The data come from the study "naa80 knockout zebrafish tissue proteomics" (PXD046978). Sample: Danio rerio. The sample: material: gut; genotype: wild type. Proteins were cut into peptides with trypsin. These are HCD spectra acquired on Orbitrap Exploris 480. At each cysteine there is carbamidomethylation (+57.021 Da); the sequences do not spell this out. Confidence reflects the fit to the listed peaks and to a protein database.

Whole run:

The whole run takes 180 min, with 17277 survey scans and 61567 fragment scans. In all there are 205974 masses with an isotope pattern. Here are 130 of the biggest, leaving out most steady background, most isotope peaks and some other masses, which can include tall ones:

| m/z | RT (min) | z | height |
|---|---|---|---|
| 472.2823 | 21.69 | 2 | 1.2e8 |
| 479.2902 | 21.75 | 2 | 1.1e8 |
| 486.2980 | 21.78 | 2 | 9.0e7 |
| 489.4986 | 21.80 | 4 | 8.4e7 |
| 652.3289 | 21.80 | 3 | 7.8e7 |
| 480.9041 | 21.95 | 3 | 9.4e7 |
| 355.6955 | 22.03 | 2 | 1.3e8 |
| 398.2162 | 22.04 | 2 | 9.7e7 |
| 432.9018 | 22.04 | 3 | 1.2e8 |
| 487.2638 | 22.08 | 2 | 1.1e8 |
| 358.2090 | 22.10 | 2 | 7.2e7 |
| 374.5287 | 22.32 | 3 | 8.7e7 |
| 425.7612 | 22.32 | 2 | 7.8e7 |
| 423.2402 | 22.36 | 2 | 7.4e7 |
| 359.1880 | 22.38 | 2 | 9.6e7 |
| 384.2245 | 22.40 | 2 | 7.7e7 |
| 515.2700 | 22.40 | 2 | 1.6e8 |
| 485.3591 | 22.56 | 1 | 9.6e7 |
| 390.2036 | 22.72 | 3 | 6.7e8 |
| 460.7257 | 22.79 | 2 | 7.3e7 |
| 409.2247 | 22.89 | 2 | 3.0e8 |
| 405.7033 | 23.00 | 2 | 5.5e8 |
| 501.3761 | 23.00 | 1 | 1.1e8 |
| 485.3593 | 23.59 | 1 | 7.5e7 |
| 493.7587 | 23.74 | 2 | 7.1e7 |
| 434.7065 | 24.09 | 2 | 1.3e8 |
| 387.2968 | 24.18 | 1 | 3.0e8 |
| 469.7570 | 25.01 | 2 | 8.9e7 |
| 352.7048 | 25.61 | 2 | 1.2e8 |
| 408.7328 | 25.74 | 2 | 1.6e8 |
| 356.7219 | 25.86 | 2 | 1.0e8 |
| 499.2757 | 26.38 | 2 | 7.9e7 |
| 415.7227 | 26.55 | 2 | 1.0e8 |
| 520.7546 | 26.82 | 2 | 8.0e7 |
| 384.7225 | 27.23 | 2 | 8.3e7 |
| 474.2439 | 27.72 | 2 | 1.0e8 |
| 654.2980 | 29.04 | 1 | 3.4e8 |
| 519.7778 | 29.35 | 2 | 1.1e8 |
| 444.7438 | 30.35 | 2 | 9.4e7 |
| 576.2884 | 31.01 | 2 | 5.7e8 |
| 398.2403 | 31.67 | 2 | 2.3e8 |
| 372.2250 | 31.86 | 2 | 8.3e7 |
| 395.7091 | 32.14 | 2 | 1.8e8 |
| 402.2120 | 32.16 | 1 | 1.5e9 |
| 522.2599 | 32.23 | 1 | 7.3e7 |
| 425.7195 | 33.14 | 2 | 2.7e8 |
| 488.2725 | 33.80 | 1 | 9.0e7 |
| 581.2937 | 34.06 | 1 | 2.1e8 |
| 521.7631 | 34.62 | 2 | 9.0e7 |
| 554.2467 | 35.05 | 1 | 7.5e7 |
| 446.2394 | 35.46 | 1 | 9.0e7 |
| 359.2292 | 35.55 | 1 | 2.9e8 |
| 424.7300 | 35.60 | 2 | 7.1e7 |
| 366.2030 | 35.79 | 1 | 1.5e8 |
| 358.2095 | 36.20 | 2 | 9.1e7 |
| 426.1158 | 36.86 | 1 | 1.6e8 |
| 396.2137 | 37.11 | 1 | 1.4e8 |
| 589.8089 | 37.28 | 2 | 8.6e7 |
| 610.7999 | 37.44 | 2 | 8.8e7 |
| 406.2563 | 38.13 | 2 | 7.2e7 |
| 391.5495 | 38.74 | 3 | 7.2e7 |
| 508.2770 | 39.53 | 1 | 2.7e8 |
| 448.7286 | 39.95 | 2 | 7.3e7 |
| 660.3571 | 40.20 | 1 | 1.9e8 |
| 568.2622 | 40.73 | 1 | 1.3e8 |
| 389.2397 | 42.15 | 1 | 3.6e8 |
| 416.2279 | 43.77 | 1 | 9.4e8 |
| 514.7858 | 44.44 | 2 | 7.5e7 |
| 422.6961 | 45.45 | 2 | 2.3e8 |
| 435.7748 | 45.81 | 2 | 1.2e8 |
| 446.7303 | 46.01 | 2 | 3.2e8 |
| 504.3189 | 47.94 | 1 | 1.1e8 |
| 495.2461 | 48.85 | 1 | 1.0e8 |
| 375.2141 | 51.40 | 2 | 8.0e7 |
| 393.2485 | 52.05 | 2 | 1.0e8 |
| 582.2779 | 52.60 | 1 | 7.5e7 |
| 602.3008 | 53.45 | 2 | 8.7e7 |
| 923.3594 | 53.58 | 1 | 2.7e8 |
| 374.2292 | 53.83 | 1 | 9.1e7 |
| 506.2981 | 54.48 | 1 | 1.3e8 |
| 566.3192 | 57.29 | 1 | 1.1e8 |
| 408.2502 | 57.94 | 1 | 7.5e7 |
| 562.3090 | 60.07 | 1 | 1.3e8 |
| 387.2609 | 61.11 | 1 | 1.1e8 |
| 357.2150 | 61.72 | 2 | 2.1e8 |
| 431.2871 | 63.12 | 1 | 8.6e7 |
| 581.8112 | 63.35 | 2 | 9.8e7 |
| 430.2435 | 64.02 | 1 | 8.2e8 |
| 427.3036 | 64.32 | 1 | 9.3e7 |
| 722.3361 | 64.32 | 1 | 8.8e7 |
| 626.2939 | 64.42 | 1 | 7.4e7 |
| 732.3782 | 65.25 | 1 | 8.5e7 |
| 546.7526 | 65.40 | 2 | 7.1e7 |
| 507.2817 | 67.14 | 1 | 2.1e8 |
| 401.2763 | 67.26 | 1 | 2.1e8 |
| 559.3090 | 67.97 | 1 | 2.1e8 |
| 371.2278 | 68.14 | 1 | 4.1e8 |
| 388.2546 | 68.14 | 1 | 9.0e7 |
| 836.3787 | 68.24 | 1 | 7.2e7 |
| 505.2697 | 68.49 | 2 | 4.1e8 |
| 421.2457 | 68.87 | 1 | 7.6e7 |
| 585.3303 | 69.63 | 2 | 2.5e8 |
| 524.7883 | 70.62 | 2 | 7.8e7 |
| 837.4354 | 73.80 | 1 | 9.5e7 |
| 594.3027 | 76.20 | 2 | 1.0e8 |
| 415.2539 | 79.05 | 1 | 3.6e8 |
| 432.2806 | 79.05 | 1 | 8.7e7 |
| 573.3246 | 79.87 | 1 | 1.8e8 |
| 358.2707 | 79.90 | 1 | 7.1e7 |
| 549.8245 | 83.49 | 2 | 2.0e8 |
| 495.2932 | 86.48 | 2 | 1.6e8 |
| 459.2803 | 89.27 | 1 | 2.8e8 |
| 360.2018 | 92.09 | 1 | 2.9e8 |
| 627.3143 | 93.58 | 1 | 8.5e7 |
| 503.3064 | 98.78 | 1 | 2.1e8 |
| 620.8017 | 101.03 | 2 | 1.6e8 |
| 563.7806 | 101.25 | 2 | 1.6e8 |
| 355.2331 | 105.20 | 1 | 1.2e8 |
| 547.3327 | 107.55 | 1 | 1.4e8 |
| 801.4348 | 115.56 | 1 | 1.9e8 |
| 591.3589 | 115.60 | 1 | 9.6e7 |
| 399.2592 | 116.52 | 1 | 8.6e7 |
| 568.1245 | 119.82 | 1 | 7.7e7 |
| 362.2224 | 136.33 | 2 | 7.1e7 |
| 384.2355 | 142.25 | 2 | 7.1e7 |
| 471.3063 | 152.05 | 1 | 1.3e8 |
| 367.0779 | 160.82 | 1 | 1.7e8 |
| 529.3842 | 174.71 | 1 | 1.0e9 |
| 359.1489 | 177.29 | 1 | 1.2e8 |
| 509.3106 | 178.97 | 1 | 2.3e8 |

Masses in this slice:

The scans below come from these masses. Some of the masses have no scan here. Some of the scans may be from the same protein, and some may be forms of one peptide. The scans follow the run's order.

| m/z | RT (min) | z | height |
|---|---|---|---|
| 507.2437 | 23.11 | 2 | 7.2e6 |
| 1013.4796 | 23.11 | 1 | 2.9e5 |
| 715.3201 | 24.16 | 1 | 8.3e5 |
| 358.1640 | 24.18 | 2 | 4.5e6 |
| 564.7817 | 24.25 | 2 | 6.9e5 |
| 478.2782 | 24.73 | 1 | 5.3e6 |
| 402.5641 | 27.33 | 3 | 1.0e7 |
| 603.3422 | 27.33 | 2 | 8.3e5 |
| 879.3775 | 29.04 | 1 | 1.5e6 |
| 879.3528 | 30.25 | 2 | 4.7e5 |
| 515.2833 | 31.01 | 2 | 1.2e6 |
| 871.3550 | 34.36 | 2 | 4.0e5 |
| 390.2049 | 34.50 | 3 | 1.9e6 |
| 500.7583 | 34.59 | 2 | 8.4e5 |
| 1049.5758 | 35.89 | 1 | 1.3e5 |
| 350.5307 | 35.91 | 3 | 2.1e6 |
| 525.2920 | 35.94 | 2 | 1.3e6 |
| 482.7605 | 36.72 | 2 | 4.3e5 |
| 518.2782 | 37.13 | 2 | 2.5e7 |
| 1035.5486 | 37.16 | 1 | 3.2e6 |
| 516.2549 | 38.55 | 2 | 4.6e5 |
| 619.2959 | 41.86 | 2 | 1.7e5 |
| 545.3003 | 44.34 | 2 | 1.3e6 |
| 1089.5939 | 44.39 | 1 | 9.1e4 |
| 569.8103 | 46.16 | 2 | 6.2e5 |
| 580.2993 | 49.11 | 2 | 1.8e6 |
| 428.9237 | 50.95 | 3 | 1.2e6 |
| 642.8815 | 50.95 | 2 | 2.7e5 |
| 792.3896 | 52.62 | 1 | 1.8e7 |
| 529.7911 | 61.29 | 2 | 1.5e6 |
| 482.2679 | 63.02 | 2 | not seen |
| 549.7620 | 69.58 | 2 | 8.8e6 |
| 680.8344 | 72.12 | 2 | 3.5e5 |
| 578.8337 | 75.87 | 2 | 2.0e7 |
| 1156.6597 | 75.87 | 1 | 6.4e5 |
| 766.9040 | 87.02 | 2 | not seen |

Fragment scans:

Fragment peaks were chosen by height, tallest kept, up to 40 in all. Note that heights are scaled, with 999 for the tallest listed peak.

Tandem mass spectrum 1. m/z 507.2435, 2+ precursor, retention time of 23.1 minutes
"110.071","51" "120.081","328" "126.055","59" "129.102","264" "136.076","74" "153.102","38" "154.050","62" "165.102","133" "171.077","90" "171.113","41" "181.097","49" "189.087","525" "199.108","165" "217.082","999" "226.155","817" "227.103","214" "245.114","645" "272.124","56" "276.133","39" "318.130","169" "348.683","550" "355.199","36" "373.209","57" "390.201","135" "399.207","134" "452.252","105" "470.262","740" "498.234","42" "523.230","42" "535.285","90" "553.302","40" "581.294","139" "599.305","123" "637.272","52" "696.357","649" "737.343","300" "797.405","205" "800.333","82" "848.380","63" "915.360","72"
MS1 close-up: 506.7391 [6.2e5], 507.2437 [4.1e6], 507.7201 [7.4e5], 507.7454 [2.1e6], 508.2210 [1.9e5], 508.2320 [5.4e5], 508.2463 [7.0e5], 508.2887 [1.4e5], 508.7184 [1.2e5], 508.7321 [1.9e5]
First choice: SETPEPKPE
Estimated probability: 0.99
Competing matches: -
Peak labels:
  245.114 y2
  373.209 y3
  470.262 y4
  599.305 y5
  696.357 y6
  348.683 y6(2+)
  797.405 y7
  399.207 y7(2+)
  217.082 b2
  318.130 b3
  227.103 y2-18
  355.199 y3-18
  452.252 y4-18
  581.294 y5-18
  390.201 y7-18(2+)
  189.087 a2
  498.234 precursor-18(2+)
  171.113 internal TP-28
  181.097 internal TP-18
  199.108 internal TP
  226.155 internal PK

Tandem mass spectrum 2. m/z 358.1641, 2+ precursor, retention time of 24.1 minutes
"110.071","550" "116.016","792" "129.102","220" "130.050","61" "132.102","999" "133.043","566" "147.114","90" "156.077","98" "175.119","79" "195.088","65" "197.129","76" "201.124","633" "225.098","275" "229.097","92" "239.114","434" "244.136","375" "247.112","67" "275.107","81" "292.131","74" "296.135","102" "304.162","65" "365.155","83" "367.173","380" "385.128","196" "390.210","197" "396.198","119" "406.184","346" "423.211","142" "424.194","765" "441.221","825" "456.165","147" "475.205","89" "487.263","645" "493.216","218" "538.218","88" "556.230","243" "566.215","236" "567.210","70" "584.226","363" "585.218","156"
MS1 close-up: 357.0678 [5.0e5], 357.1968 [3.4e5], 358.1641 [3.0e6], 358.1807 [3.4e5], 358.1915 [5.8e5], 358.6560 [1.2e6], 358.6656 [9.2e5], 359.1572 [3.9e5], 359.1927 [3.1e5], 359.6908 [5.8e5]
First choice: HTGAGCL
Estimated probability: 0.95
Competing matches: -
Peak labels:
  132.102 y1
  292.131 y2
  239.114 b2
  296.135 b3
  367.173 b4
  424.194 b5
  584.226 b6
  406.184 b5-18
  566.215 b6-18
  396.198 a5
  556.230 a6
  110.071 Imm-H
  133.043 Imm-C(cam)

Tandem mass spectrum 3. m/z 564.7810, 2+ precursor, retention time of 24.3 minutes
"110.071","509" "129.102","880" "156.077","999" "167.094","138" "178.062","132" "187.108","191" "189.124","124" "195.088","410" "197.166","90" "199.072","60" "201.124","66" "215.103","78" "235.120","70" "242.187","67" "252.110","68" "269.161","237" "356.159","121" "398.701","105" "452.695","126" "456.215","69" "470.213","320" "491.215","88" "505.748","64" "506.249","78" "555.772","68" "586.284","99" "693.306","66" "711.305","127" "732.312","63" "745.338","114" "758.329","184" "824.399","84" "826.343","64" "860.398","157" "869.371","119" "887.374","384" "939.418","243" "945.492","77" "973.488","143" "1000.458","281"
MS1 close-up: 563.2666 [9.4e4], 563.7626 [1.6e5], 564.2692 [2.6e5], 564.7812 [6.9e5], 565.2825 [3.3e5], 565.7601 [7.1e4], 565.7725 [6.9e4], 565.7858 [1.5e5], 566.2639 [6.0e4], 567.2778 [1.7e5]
First choice: KLEGDSTELH
Estimated probability: 0.99
Competing matches: -
Peak labels:
  156.077 y1
  269.161 y2
  586.284 y5
  758.329 y7
  887.374 y8
  1000.458 y9
  242.187 b2
  860.398 b8
  973.488 b9
  869.371 y8-18
  945.492 a9
  555.772 precursor-18(2+)
  110.071 Imm-H

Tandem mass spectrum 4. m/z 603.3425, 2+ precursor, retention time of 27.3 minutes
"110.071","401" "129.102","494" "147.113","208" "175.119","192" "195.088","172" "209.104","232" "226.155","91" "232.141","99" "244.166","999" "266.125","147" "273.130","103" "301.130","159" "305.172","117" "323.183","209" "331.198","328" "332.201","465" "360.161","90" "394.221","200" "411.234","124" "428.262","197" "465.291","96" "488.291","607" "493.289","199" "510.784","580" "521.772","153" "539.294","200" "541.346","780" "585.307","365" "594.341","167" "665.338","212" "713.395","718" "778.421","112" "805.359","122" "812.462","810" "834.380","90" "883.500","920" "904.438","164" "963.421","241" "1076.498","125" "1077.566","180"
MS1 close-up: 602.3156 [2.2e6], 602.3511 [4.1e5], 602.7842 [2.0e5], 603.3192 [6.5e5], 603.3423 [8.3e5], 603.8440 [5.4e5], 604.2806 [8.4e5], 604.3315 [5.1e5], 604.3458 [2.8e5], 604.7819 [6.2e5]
First choice: KGHAVGDIPGVR
Estimated probability: 0.99
Competing matches: -
Peak labels:
  175.119 y1
  428.262 y4
  541.346 y5
  713.395 y7
  812.462 y8
  883.500 y9
  510.784 y10(2+)
  539.294 y11(2+)
  323.183 b3
  394.221 b4
  493.289 b5
  665.338 b7
  778.421 b8
  411.234 y4-17
  305.172 b3-18
  465.291 a5
  594.341 precursor-18(2+)
  195.088 internal GH
  209.104 internal HA
  266.125 internal GHA
  110.071 Imm-H

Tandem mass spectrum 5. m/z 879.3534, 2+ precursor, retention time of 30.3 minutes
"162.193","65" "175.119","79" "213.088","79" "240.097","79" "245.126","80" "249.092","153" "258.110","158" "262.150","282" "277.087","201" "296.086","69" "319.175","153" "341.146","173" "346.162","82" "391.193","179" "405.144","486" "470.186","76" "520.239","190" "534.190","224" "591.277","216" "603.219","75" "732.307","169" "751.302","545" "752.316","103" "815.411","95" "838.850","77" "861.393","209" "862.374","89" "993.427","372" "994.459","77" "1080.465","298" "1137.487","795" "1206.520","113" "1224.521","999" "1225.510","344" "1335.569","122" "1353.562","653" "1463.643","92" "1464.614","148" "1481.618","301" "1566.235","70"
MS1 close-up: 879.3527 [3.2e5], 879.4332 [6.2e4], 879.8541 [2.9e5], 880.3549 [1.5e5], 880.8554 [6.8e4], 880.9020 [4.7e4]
First choice: M[Oxidation]EQESGSLECAEESR
Estimated probability: 0.99
Competing matches: -
Peak labels:
  175.119 y1
  262.150 y2
  391.193 y3
  520.239 y4
  591.277 y5
  751.302 y6
  993.427 y8
  1080.465 y9
  1137.487 y10
  1224.521 y11
  1353.562 y12
  1481.618 y13
  277.087 b2
  405.144 b3
  534.190 b4
  245.126 y2-17
  1206.520 y11-18
  1335.569 y12-18
  1464.614 y13-17
  732.307 y13-18(2+)
  213.088 b2-64
  341.146 b3-64
  470.186 b4-64
  603.219 b5-18
  249.092 a2
  240.097 internal EQ-18
  258.110 internal EQ

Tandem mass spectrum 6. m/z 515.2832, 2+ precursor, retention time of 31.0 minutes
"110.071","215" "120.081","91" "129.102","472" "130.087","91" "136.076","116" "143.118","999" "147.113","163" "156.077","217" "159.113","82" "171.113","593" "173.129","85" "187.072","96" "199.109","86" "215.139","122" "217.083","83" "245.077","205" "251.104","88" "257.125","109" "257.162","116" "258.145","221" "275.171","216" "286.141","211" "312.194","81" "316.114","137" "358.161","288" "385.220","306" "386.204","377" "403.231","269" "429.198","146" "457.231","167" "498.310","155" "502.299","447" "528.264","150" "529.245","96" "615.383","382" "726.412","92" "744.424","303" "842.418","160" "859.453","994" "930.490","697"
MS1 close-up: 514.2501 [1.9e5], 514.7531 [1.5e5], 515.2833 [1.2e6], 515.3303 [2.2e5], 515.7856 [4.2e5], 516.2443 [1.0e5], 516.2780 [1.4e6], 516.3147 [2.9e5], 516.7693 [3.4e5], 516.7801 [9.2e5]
First choice: VADELVQQK
Estimated probability: 0.99
Competing matches: -
Peak labels:
  147.113 y1
  275.171 y2
  403.231 y3
  502.299 y4
  615.383 y5
  744.424 y6
  859.453 y7
  930.490 y8
  171.113 b2
  286.141 b3
  528.264 b5
  129.102 y1-18
  130.087 y1-17
  257.162 y2-18
  385.220 y3-18
  386.204 y3-17
  726.412 y6-18
  842.418 y7-17
  457.231 y8-17(2+)
  143.118 a2
  258.145 a3
  187.072 internal AD
  217.083 internal DE-28
  245.077 internal DE
  257.125 internal QQ
  316.114 internal ADE
  358.161 internal DEL
  429.198 internal ADEL

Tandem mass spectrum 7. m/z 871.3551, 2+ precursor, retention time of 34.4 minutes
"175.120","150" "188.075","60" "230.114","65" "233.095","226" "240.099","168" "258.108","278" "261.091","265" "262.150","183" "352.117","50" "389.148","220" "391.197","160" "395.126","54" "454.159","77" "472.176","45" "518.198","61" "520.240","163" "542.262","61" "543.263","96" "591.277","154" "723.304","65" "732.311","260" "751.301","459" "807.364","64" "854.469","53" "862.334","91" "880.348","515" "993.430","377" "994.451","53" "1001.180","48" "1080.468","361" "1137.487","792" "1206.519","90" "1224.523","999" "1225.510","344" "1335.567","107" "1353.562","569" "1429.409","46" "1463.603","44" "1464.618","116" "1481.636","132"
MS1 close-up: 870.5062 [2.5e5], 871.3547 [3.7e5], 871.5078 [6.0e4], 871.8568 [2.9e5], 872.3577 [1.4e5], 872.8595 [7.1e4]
Compared with scan 5, the neutral mass is about 16.00 Da lighter. Shared peaks include scan 5's y5, y6, y8, y9, y10, y11, y12 and y13. Moved by the same mass: that scan's b2 to 261.091, b3 to 389.148, b4 to 518.198.
First choice: MEQESGSLECAEESR
Estimated probability: 0.99
Competing matches: -
Peak labels:
  175.120 y1
  262.150 y2
  391.197 y3
  520.240 y4
  591.277 y5
  751.301 y6
  880.348 y7
  993.430 y8
  1080.468 y9
  1137.487 y10
  1224.523 y11
  1353.562 y12
  1481.636 y13
  261.091 b2
  389.148 b3
  518.198 b4
  1206.519 y11-18
  1335.567 y12-18
  1463.603 y13-18
  1464.618 y13-17
  732.311 y13-18(2+)
  233.095 a2
  230.114 internal EQ-28
  240.099 internal EQ-18
  258.108 internal EQ

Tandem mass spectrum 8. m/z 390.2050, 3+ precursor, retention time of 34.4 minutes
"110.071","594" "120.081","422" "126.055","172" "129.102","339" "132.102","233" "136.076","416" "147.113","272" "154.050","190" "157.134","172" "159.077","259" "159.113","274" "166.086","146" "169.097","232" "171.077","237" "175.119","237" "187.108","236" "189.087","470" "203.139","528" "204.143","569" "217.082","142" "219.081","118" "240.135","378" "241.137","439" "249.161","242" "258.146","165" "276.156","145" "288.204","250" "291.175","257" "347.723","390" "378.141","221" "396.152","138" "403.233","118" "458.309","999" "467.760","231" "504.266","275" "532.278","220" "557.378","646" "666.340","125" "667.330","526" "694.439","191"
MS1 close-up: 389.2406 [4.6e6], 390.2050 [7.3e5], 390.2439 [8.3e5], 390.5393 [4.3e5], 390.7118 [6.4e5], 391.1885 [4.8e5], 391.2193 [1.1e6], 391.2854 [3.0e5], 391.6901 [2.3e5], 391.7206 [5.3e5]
First choice: SEEEHVGLLR
Estimated probability: 0.99
Competing matches: -
Peak labels:
  175.119 y1
  288.204 y2
  458.309 y4
  557.378 y5
  694.439 y6
  347.723 y6(2+)
  217.082 b2
  467.760 y8-18(2+)
  532.278 y9-18(2+)
  189.087 a2
  378.141 internal EEH-18
  396.152 internal EEH
  110.071 Imm-H

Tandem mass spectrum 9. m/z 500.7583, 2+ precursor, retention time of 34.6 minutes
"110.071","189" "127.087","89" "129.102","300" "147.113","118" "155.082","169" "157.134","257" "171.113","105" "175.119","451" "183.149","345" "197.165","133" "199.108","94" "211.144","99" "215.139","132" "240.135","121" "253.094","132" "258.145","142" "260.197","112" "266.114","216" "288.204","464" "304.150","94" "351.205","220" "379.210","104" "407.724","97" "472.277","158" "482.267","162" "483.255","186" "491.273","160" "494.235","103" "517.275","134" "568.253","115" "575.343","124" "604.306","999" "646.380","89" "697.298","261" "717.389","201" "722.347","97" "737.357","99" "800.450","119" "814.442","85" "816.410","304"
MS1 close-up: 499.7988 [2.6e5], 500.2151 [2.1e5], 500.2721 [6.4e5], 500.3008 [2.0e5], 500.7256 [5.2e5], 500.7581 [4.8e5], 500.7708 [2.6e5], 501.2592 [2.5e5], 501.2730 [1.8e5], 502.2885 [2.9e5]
First choice: EGPISNDIR
Estimated probability: 0.99
Competing matches: -
Peak labels:
  175.119 y1
  288.204 y2
  517.275 y4
  604.306 y5
  717.389 y6
  814.442 y7
  407.724 y7(2+)
  266.114 b3-18

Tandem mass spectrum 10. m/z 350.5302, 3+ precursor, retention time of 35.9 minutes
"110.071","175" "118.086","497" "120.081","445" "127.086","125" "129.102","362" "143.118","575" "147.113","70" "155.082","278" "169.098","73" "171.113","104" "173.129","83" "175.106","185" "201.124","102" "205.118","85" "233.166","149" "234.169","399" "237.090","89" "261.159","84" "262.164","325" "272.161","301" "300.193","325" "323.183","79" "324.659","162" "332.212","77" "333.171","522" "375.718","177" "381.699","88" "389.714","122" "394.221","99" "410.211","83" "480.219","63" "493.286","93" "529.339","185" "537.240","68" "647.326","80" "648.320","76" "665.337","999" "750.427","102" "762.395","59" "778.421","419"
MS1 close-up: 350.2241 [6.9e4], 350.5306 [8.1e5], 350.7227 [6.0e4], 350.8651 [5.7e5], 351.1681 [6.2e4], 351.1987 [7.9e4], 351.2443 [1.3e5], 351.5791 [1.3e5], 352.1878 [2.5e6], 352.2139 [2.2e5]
Against scan 4, this peptide measures about 156.10 Da lighter. Recurring here: that scan's b3, b4, b5, b7 and b8. Moved by the same mass: scan 4's y4 to 272.161 (y3 here).
First choice: KGHAVGDIPGV
Estimated probability: 0.99
Competing matches: -
Peak labels:
  118.086 y1
  175.106 y2
  272.161 y3
  323.183 b3
  394.221 b4
  493.286 b5
  665.337 b7
  333.171 b7(2+)
  778.421 b8
  389.714 b8(2+)
  169.098 b2-17
  647.326 b7-18
  324.659 b7-17(2+)
  750.427 a8
  127.086 internal PG-28
  143.118 internal AV-28
  155.082 internal PG
  171.113 internal AV
  110.071 Imm-H

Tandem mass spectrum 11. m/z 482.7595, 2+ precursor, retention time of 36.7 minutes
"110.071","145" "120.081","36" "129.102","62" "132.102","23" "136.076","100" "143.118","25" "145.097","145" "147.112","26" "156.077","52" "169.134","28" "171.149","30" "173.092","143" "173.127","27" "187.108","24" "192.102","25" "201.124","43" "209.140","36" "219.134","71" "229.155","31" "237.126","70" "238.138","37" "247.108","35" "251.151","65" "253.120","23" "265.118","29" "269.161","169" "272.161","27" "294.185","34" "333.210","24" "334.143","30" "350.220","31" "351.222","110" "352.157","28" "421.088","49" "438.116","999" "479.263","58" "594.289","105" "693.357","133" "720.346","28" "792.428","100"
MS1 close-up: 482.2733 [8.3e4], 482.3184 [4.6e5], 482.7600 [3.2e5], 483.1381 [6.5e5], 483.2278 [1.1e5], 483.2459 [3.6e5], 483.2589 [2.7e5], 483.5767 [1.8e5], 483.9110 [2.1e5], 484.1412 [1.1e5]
First choice: TAVVDGQFK
Estimated probability: 0.99
Competing matches: -
Peak labels:
  147.112 y1
  294.185 y2
  479.263 y4
  594.289 y5
  693.357 y6
  792.428 y7
  173.092 b2
  272.161 b3
  129.102 y1-18
  145.097 a2
  120.081 Imm-F

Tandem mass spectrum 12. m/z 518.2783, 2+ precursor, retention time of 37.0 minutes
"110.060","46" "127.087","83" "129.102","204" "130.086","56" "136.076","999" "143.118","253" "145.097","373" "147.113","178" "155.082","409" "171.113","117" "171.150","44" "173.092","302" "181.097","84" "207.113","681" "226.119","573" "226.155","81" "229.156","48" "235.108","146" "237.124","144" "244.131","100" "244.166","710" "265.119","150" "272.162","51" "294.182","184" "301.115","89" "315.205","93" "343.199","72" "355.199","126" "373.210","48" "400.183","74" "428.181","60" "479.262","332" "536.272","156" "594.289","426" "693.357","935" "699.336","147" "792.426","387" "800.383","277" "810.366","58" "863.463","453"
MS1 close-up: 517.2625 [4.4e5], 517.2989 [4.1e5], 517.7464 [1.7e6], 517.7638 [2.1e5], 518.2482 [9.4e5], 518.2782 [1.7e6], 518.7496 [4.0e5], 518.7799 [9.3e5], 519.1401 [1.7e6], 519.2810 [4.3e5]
Compared with scan 11, the neutral mass is about 71.04 Da heavier. Recurring here: that scan's y1, y2, y4, y5, y6 and y7. Moved by the same mass: scan 11's b2 to 244.131 (b3 here), b3 to 343.199 (b4 here).
First choice: ATAVVDGQFK
Estimated probability: 0.99
Competing matches: -
Peak labels:
  147.113 y1
  294.182 y2
  479.262 y4
  594.289 y5
  693.357 y6
  792.426 y7
  863.463 y8
  173.092 b2
  244.131 b3
  343.199 b4
  129.102 y1-18
  130.086 y1-17
  155.082 b2-18
  226.119 b3-18
  145.097 a2
  315.205 a4
  143.118 internal AV-28
  171.113 internal AV
  272.162 internal TAV
  301.115 internal DGQ
  400.183 internal VDGQ
Probable second peptide in the scan: AYTYYEPK, 2+, precursor 517.75. Ions: b2 235.108, y2 244.166, y3 373.210, y4 536.272, y5 699.336, y6 800.383

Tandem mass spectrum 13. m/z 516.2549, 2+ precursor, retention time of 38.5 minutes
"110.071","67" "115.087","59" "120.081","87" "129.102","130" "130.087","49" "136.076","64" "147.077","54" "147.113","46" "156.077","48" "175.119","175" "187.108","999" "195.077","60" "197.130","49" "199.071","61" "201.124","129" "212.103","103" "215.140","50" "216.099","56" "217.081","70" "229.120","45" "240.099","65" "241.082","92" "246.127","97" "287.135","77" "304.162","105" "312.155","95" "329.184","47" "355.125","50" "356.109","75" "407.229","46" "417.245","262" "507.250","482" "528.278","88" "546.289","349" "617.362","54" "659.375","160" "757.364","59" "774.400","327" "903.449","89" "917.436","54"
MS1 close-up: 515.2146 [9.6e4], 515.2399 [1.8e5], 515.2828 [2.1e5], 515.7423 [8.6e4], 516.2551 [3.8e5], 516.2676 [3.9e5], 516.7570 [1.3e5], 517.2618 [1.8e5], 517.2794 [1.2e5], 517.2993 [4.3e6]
First choice: QEDLELER
Estimated probability: 0.99
Competing matches: -
Peak labels:
  175.119 y1
  304.162 y2
  417.245 y3
  546.289 y4
  659.375 y5
  774.400 y6
  903.449 y7
  287.135 y2-17
  528.278 y4-18
  240.099 b2-18
  241.082 b2-17
  355.125 b3-18
  356.109 b3-17
  507.250 precursor-18(2+)
  201.124 internal DL-28
  229.120 internal DL

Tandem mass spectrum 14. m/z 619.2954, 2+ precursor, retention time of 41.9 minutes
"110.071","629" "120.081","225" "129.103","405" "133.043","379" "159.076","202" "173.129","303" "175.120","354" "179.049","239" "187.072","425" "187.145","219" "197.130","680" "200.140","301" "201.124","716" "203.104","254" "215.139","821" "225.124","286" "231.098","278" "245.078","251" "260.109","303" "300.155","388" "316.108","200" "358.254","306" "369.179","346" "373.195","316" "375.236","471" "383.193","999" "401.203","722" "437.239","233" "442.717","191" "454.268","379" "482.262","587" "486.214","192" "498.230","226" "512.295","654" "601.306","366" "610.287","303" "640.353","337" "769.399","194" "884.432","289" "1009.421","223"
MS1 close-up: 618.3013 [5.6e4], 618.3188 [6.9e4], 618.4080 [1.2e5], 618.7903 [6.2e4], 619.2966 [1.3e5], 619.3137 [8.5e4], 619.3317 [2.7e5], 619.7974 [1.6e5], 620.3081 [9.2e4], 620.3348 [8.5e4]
First choice: [Gln->pyro-Glu]-QLEDEQHSLR
Estimated probability: 0.99
Competing matches: -
Peak labels:
  175.120 y1
  375.236 y3
  512.295 y4
  640.353 y5
  769.399 y6
  884.432 y7
  442.717 y7(2+)
  225.124 b2
  498.230 y8-18(2+)
  197.130 a2
  610.287 precursor-18(2+)
  110.071 Imm-H

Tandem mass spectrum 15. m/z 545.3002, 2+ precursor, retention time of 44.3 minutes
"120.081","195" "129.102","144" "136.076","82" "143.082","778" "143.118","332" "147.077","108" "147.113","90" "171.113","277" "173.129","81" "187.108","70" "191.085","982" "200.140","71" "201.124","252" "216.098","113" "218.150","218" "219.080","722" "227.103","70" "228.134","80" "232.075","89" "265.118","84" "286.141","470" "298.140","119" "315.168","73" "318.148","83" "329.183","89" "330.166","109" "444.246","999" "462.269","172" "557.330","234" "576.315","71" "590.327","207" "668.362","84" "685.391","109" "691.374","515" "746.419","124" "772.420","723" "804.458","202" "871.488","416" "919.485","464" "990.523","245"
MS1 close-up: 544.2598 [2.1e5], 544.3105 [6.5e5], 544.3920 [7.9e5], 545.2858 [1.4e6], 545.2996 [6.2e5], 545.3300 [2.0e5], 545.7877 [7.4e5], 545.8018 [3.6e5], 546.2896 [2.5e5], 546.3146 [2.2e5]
First choice: VADLTQSISR
Estimated probability: 0.99
Competing matches: -
Peak labels:
  462.269 y4
  590.327 y5
  691.374 y6
  804.458 y7
  919.485 y8
  990.523 y9
  171.113 b2
  286.141 b3
  143.118 a2
  329.183 internal QSI
  330.166 internal DLT

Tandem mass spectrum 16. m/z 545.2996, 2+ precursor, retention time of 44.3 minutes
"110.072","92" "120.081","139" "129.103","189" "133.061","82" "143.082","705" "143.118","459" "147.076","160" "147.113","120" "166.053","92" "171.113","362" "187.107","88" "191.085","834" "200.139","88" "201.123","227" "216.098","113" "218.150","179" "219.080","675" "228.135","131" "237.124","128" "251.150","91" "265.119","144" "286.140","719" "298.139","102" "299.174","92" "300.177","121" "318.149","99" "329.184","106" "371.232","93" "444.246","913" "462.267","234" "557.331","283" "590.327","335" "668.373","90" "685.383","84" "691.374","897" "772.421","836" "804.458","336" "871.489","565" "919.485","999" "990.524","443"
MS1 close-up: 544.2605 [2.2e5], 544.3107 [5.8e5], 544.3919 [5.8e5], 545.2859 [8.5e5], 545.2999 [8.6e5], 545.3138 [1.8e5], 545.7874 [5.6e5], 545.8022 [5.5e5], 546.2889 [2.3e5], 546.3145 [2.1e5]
Same precursor as scan 15 and at about the same time. Recurring here: that scan's b2, b3, y4, y5, y6, y7, y8 and y9.
First choice: VADLTQSISR
Estimated probability: 0.99
Competing matches: -
Peak labels:
  462.267 y4
  590.327 y5
  691.374 y6
  804.458 y7
  919.485 y8
  990.524 y9
  171.113 b2
  286.140 b3
  143.118 a2
  329.184 internal QSI

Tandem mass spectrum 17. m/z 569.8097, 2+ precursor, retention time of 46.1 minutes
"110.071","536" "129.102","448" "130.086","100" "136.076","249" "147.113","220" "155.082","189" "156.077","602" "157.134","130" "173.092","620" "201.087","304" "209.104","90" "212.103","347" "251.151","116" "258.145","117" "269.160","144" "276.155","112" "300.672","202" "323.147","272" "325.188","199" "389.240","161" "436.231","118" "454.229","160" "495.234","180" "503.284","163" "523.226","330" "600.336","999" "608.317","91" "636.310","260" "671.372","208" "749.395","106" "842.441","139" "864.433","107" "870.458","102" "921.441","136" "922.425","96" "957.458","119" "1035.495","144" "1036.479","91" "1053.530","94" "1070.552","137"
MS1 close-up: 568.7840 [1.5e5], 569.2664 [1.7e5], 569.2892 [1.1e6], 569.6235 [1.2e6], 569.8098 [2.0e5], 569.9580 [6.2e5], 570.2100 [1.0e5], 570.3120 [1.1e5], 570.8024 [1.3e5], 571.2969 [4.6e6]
First choice: KQELEEILH
Estimated probability: 0.50
Competing matches: -
Peak labels:
  156.077 y1
  269.160 y2
  870.458 b7
  251.151 y2-18
  864.433 y7-18
  110.071 Imm-H

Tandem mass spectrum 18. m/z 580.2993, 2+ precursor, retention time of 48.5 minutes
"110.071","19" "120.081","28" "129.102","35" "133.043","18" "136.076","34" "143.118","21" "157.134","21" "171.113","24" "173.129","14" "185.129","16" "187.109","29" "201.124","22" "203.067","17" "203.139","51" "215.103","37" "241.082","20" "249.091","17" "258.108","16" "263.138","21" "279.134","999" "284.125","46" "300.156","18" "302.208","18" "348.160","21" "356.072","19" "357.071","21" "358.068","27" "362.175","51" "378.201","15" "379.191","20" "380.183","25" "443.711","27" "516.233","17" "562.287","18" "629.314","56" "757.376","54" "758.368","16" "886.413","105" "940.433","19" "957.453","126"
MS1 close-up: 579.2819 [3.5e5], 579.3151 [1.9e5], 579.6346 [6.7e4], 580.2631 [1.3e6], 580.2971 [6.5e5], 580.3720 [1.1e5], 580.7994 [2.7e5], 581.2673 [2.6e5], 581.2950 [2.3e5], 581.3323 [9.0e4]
First choice: KEEELQEALA
Estimated probability: 0.99
Competing matches: -
Peak labels:
  203.139 y2
  516.233 b4
  629.314 b5
  757.376 b6
  379.191 b6(2+)
  886.413 b7
  443.711 b7(2+)
  957.453 b8
  185.129 y2-18
  940.433 b8-17

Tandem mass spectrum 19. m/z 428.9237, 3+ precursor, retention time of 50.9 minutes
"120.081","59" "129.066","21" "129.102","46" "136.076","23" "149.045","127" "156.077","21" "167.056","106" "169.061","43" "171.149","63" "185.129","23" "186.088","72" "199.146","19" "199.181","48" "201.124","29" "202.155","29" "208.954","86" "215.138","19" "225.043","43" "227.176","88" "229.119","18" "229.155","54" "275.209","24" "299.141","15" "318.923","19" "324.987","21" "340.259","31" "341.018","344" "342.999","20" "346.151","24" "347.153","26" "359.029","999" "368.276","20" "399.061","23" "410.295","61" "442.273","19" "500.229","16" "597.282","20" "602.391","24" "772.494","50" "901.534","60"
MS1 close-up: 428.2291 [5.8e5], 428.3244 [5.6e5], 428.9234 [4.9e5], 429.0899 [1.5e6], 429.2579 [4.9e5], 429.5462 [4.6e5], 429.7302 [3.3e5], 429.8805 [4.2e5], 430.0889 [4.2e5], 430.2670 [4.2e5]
First choice: GQVVEGLDVIKK
Estimated probability: 0.90
Competing matches: -
Peak labels:
  275.209 y2
  602.391 y5
  772.494 y7
  901.534 y8
  186.088 b2
  129.102 y1-18
  442.273 y8-18(2+)
  169.061 b2-17

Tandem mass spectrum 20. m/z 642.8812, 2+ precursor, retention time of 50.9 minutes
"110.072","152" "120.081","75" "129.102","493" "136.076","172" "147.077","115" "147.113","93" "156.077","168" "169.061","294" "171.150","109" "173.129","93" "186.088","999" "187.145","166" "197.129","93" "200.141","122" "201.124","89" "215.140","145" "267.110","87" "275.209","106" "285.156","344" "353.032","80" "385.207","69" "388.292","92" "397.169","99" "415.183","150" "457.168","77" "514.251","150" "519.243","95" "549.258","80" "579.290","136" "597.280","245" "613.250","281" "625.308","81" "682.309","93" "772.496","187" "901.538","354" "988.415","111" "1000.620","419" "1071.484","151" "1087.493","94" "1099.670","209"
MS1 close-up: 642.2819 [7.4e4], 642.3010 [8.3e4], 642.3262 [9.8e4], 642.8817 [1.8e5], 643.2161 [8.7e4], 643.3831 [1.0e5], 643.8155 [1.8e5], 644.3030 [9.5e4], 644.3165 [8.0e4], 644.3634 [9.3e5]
Same neutral mass as scan 19, at another charge and at about the same time. The peaks in common include that scan's b2, y2, y7 and y8.
First choice: GQVVEGLDVIKK
Estimated probability: 0.99
Competing matches: -
Peak labels:
  147.113 y1
  275.209 y2
  388.292 y3
  772.496 y7
  901.538 y8
  1099.670 y10
  186.088 b2
  285.156 b3
  129.102 y1-18
  169.061 b2-17
  385.207 internal VVEG
  415.183 internal EGLD

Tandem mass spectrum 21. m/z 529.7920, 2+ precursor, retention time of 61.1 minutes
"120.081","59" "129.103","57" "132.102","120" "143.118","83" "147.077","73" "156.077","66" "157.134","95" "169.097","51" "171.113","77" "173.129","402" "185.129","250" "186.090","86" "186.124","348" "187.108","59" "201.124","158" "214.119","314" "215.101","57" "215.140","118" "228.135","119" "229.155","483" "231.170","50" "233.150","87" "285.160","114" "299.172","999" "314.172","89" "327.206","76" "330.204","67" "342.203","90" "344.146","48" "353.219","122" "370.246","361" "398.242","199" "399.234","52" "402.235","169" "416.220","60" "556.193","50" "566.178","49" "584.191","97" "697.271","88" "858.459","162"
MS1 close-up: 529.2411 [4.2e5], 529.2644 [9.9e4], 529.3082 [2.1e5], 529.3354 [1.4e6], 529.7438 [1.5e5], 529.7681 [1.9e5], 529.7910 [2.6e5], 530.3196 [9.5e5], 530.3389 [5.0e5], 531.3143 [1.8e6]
First choice: TVDLDLPASK
Estimated probability: 0.50
Competing matches: -
Peak labels:
  402.235 y4
  858.459 y8
  201.124 b2
  129.103 y1-18
  173.129 a2

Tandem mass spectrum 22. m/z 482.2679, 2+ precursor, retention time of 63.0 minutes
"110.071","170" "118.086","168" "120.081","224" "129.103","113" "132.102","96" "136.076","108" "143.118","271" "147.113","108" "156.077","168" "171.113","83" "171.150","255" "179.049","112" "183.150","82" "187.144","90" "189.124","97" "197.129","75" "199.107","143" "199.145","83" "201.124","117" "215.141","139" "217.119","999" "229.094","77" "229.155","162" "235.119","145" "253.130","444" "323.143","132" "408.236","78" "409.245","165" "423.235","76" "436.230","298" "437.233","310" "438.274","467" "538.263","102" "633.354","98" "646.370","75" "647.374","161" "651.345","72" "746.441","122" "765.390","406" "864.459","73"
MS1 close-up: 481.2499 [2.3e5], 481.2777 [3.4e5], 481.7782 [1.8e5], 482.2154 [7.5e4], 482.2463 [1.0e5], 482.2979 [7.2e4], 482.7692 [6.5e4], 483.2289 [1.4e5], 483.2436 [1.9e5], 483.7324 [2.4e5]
First choice: VVNIDFTR
Estimated probability: 0.99
Competing matches: -
Peak labels:
  423.235 y3
  538.263 y4
  651.345 y5
  765.390 y6
  864.459 y7
  199.145 b2
  409.245 b4-17
  171.150 a2
  120.081 Imm-F

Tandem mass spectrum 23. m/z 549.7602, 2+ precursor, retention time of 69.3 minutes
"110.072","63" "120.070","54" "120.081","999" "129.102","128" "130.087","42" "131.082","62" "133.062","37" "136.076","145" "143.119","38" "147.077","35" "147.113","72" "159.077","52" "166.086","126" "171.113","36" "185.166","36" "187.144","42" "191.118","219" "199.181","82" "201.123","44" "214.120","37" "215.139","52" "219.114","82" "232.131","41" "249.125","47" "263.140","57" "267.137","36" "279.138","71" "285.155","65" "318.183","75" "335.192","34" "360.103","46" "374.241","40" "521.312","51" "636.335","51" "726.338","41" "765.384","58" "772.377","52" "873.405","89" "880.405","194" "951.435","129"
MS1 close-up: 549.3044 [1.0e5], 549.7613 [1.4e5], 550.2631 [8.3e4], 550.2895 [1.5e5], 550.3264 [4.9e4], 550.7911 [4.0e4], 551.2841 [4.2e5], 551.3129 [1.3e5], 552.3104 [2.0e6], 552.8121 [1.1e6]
First choice: FADEN[Deamidated]FNLK
Estimated probability: 0.99
Competing matches: -
Peak labels:
  147.113 y1
  374.241 y3
  521.312 y4
  636.335 y5
  765.384 y6
  880.405 y7
  951.435 y8
  219.114 b2
  129.102 y1-18
  130.087 y1-17
  191.118 a2
  360.103 internal DEN[Deamidated]
  120.081 Imm-F

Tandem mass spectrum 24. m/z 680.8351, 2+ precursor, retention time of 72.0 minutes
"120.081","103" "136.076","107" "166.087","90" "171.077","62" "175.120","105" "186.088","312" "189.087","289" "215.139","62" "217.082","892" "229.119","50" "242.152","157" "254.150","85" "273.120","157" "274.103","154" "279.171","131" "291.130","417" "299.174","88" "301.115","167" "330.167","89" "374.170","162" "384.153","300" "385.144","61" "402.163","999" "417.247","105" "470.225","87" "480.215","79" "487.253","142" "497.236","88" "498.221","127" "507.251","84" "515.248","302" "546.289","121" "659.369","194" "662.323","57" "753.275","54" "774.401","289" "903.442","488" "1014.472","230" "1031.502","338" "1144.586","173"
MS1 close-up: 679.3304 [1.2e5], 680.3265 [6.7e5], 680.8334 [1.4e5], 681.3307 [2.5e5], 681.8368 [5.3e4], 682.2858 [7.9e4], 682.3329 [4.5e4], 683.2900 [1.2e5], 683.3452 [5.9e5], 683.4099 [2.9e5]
Relative to scan 13, the neutral mass is about 329.16 Da heavier. Shared peaks include scan 13's y1, y3, y4, y5, y6 and y7.
First choice: SELQEDLELER
Estimated probability: 0.99
Competing matches: -
Peak labels:
  175.120 y1
  417.247 y3
  546.289 y4
  659.369 y5
  774.401 y6
  903.442 y7
  1031.502 y8
  1144.586 y9
  217.082 b2
  330.167 b3
  1014.472 y8-17
  507.251 y8-18(2+)
  189.087 a2
  229.119 internal DL
  242.152 internal LQ

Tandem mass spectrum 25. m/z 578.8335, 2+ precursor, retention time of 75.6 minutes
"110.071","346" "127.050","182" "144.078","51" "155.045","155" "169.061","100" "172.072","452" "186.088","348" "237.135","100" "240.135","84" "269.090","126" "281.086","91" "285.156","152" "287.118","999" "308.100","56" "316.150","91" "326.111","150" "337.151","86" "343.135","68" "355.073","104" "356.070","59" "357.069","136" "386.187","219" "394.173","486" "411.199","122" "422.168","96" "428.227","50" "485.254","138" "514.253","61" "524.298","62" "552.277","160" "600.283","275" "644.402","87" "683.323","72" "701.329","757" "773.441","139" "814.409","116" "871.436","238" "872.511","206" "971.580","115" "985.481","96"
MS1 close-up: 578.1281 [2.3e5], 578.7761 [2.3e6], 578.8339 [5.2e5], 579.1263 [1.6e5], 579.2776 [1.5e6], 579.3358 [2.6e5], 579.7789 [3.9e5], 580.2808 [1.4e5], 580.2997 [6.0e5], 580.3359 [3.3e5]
Compared with scan 20, the neutral mass is about 128.10 Da lighter. Recurring here: that scan's b2 and b3. Moved by the same mass: scan 20's y7 to 644.402 (y6 here), y8 to 773.441 (y7 here), y10 to 971.580 (y9 here).
First choice: GQVVEGLDVIK
Estimated probability: 0.85
Competing matches: -
Peak labels:
  644.402 y6
  773.441 y7
  872.511 y8
  971.580 y9
  186.088 b2
  285.156 b3
  169.061 b2-17
  552.277 b6-18

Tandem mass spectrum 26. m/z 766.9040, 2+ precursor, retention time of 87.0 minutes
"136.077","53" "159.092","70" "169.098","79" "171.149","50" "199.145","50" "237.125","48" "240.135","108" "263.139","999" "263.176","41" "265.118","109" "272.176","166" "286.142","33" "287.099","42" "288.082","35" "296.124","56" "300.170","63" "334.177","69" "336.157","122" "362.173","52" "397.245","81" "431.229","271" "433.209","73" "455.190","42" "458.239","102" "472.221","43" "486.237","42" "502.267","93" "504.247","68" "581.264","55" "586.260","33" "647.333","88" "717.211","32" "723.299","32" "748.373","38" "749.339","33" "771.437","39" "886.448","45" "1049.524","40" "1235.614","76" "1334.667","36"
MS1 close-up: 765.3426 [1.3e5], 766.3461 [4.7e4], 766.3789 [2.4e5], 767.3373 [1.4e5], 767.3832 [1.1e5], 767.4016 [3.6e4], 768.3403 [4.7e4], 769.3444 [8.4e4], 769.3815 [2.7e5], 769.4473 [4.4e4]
First choice: VVVGEYDTLVPEGR
Estimated probability: 0.90
Competing matches: -
Peak labels:
  458.239 y4
  771.437 y7
  886.448 y8
  1049.524 y9
  1235.614 y11
  1334.667 y12
  199.145 b2
  647.333 b6
  581.264 y10-17(2+)
  171.149 a2
  136.077 Imm-Y

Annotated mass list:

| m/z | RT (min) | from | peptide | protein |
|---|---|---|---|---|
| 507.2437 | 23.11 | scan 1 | SETPEPKPE | myh9b |
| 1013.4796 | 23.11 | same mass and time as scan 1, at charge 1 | SETPEPKPE | myh9b |
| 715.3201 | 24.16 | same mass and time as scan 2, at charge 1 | HTGAGCL | ppiaa |
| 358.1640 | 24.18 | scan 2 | HTGAGCL | ppiaa |
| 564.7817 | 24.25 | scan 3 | KLEGDSTELH | myh9b |
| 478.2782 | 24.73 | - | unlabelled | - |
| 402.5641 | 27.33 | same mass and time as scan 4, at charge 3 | KGHAVGDIPGVR | rps23 |
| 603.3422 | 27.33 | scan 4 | KGHAVGDIPGVR | rps23 |
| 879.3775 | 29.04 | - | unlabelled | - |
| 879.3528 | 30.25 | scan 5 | M[Oxidation]EQESGSLECAEESR | myh9b |
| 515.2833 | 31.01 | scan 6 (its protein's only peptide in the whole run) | VADELVQQK | cyp27a3 (rests on one peptide) |
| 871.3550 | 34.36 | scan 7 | MEQESGSLECAEESR | myh9b |
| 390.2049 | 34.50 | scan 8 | SEEEHVGLLR | myh9b |
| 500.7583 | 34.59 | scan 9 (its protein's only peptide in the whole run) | EGPISNDIR | ampd2a (rests on one peptide) |
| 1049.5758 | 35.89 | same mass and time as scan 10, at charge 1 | KGHAVGDIPGV | rps23 |
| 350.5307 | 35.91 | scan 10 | KGHAVGDIPGV | rps23 |
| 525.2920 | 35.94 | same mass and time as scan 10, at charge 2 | KGHAVGDIPGV | rps23 |
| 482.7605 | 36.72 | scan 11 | TAVVDGQFK | prdx2 |
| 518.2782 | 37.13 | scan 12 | ATAVVDGQFK | prdx2 |
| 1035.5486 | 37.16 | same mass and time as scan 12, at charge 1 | ATAVVDGQFK | prdx2 |
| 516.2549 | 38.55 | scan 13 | QEDLELER | myh9b |
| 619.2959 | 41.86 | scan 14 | [Gln->pyro-Glu]-QLEDEQHSLR | myh9b |
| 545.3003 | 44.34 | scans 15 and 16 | VADLTQSISR | prdx2 |
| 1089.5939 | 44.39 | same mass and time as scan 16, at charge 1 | VADLTQSISR | prdx2 |
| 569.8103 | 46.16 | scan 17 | KQELEEILH (uncertain) | myh9b, if the peptide is right |
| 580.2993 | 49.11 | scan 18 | KEEELQEALA | myh9b |
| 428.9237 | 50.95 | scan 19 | GQVVEGLDVIKK | ppiaa |
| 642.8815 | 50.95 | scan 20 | GQVVEGLDVIKK | ppiaa |
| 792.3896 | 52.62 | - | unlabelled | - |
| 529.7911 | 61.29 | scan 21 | TVDLDLPASK (only a guess) | asah1b, if the peptide is right |
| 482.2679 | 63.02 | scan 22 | VVNIDFTR | asah1b |
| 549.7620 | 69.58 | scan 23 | FADEN[Deamidated]FNLK | ppiaa |
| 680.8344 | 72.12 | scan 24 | SELQEDLELER | myh9b |
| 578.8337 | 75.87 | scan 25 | GQVVEGLDVIK | ppiaa |
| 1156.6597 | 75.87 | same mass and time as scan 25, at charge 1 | GQVVEGLDVIK | ppiaa |
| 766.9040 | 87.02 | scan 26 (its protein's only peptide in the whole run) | VVVGEYDTLVPEGR | f10 (rests on one peptide) |

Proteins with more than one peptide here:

- Scans 1, 3, 5, 7, 8, 13, 14, 18 and 24: 8 peptides of Myosin-9 isoform X1 (myh9b, A0AC58J082). These scans cover residues 337-346, 1055-1064, 1084-1093, 1117-1127, 1336-1345, 1376-1390 and 1952-1960 of its 1960 residues. Scan 17 may belong here too.
- Scans 2, 19, 20, 23 and 25: 4 peptides of Peptidyl-prolyl cis-trans isomerase (ppiaa, A0A8M1PHT1). These scans cover residues 83-98 and 130-141 of its 164 residues.
- Scans 4 and 10: 2 peptides of Small ribosomal subunit protein uS12 (rps23, A8KB78). These scans cover residues 108-119 of its 143 residues.
- Scans 11, 12, 15 and 16: 3 peptides of Peroxiredoxin-1 (prdx2, Q6DGJ6). These scans cover residues 17-26 and 104-113 of its 197 residues.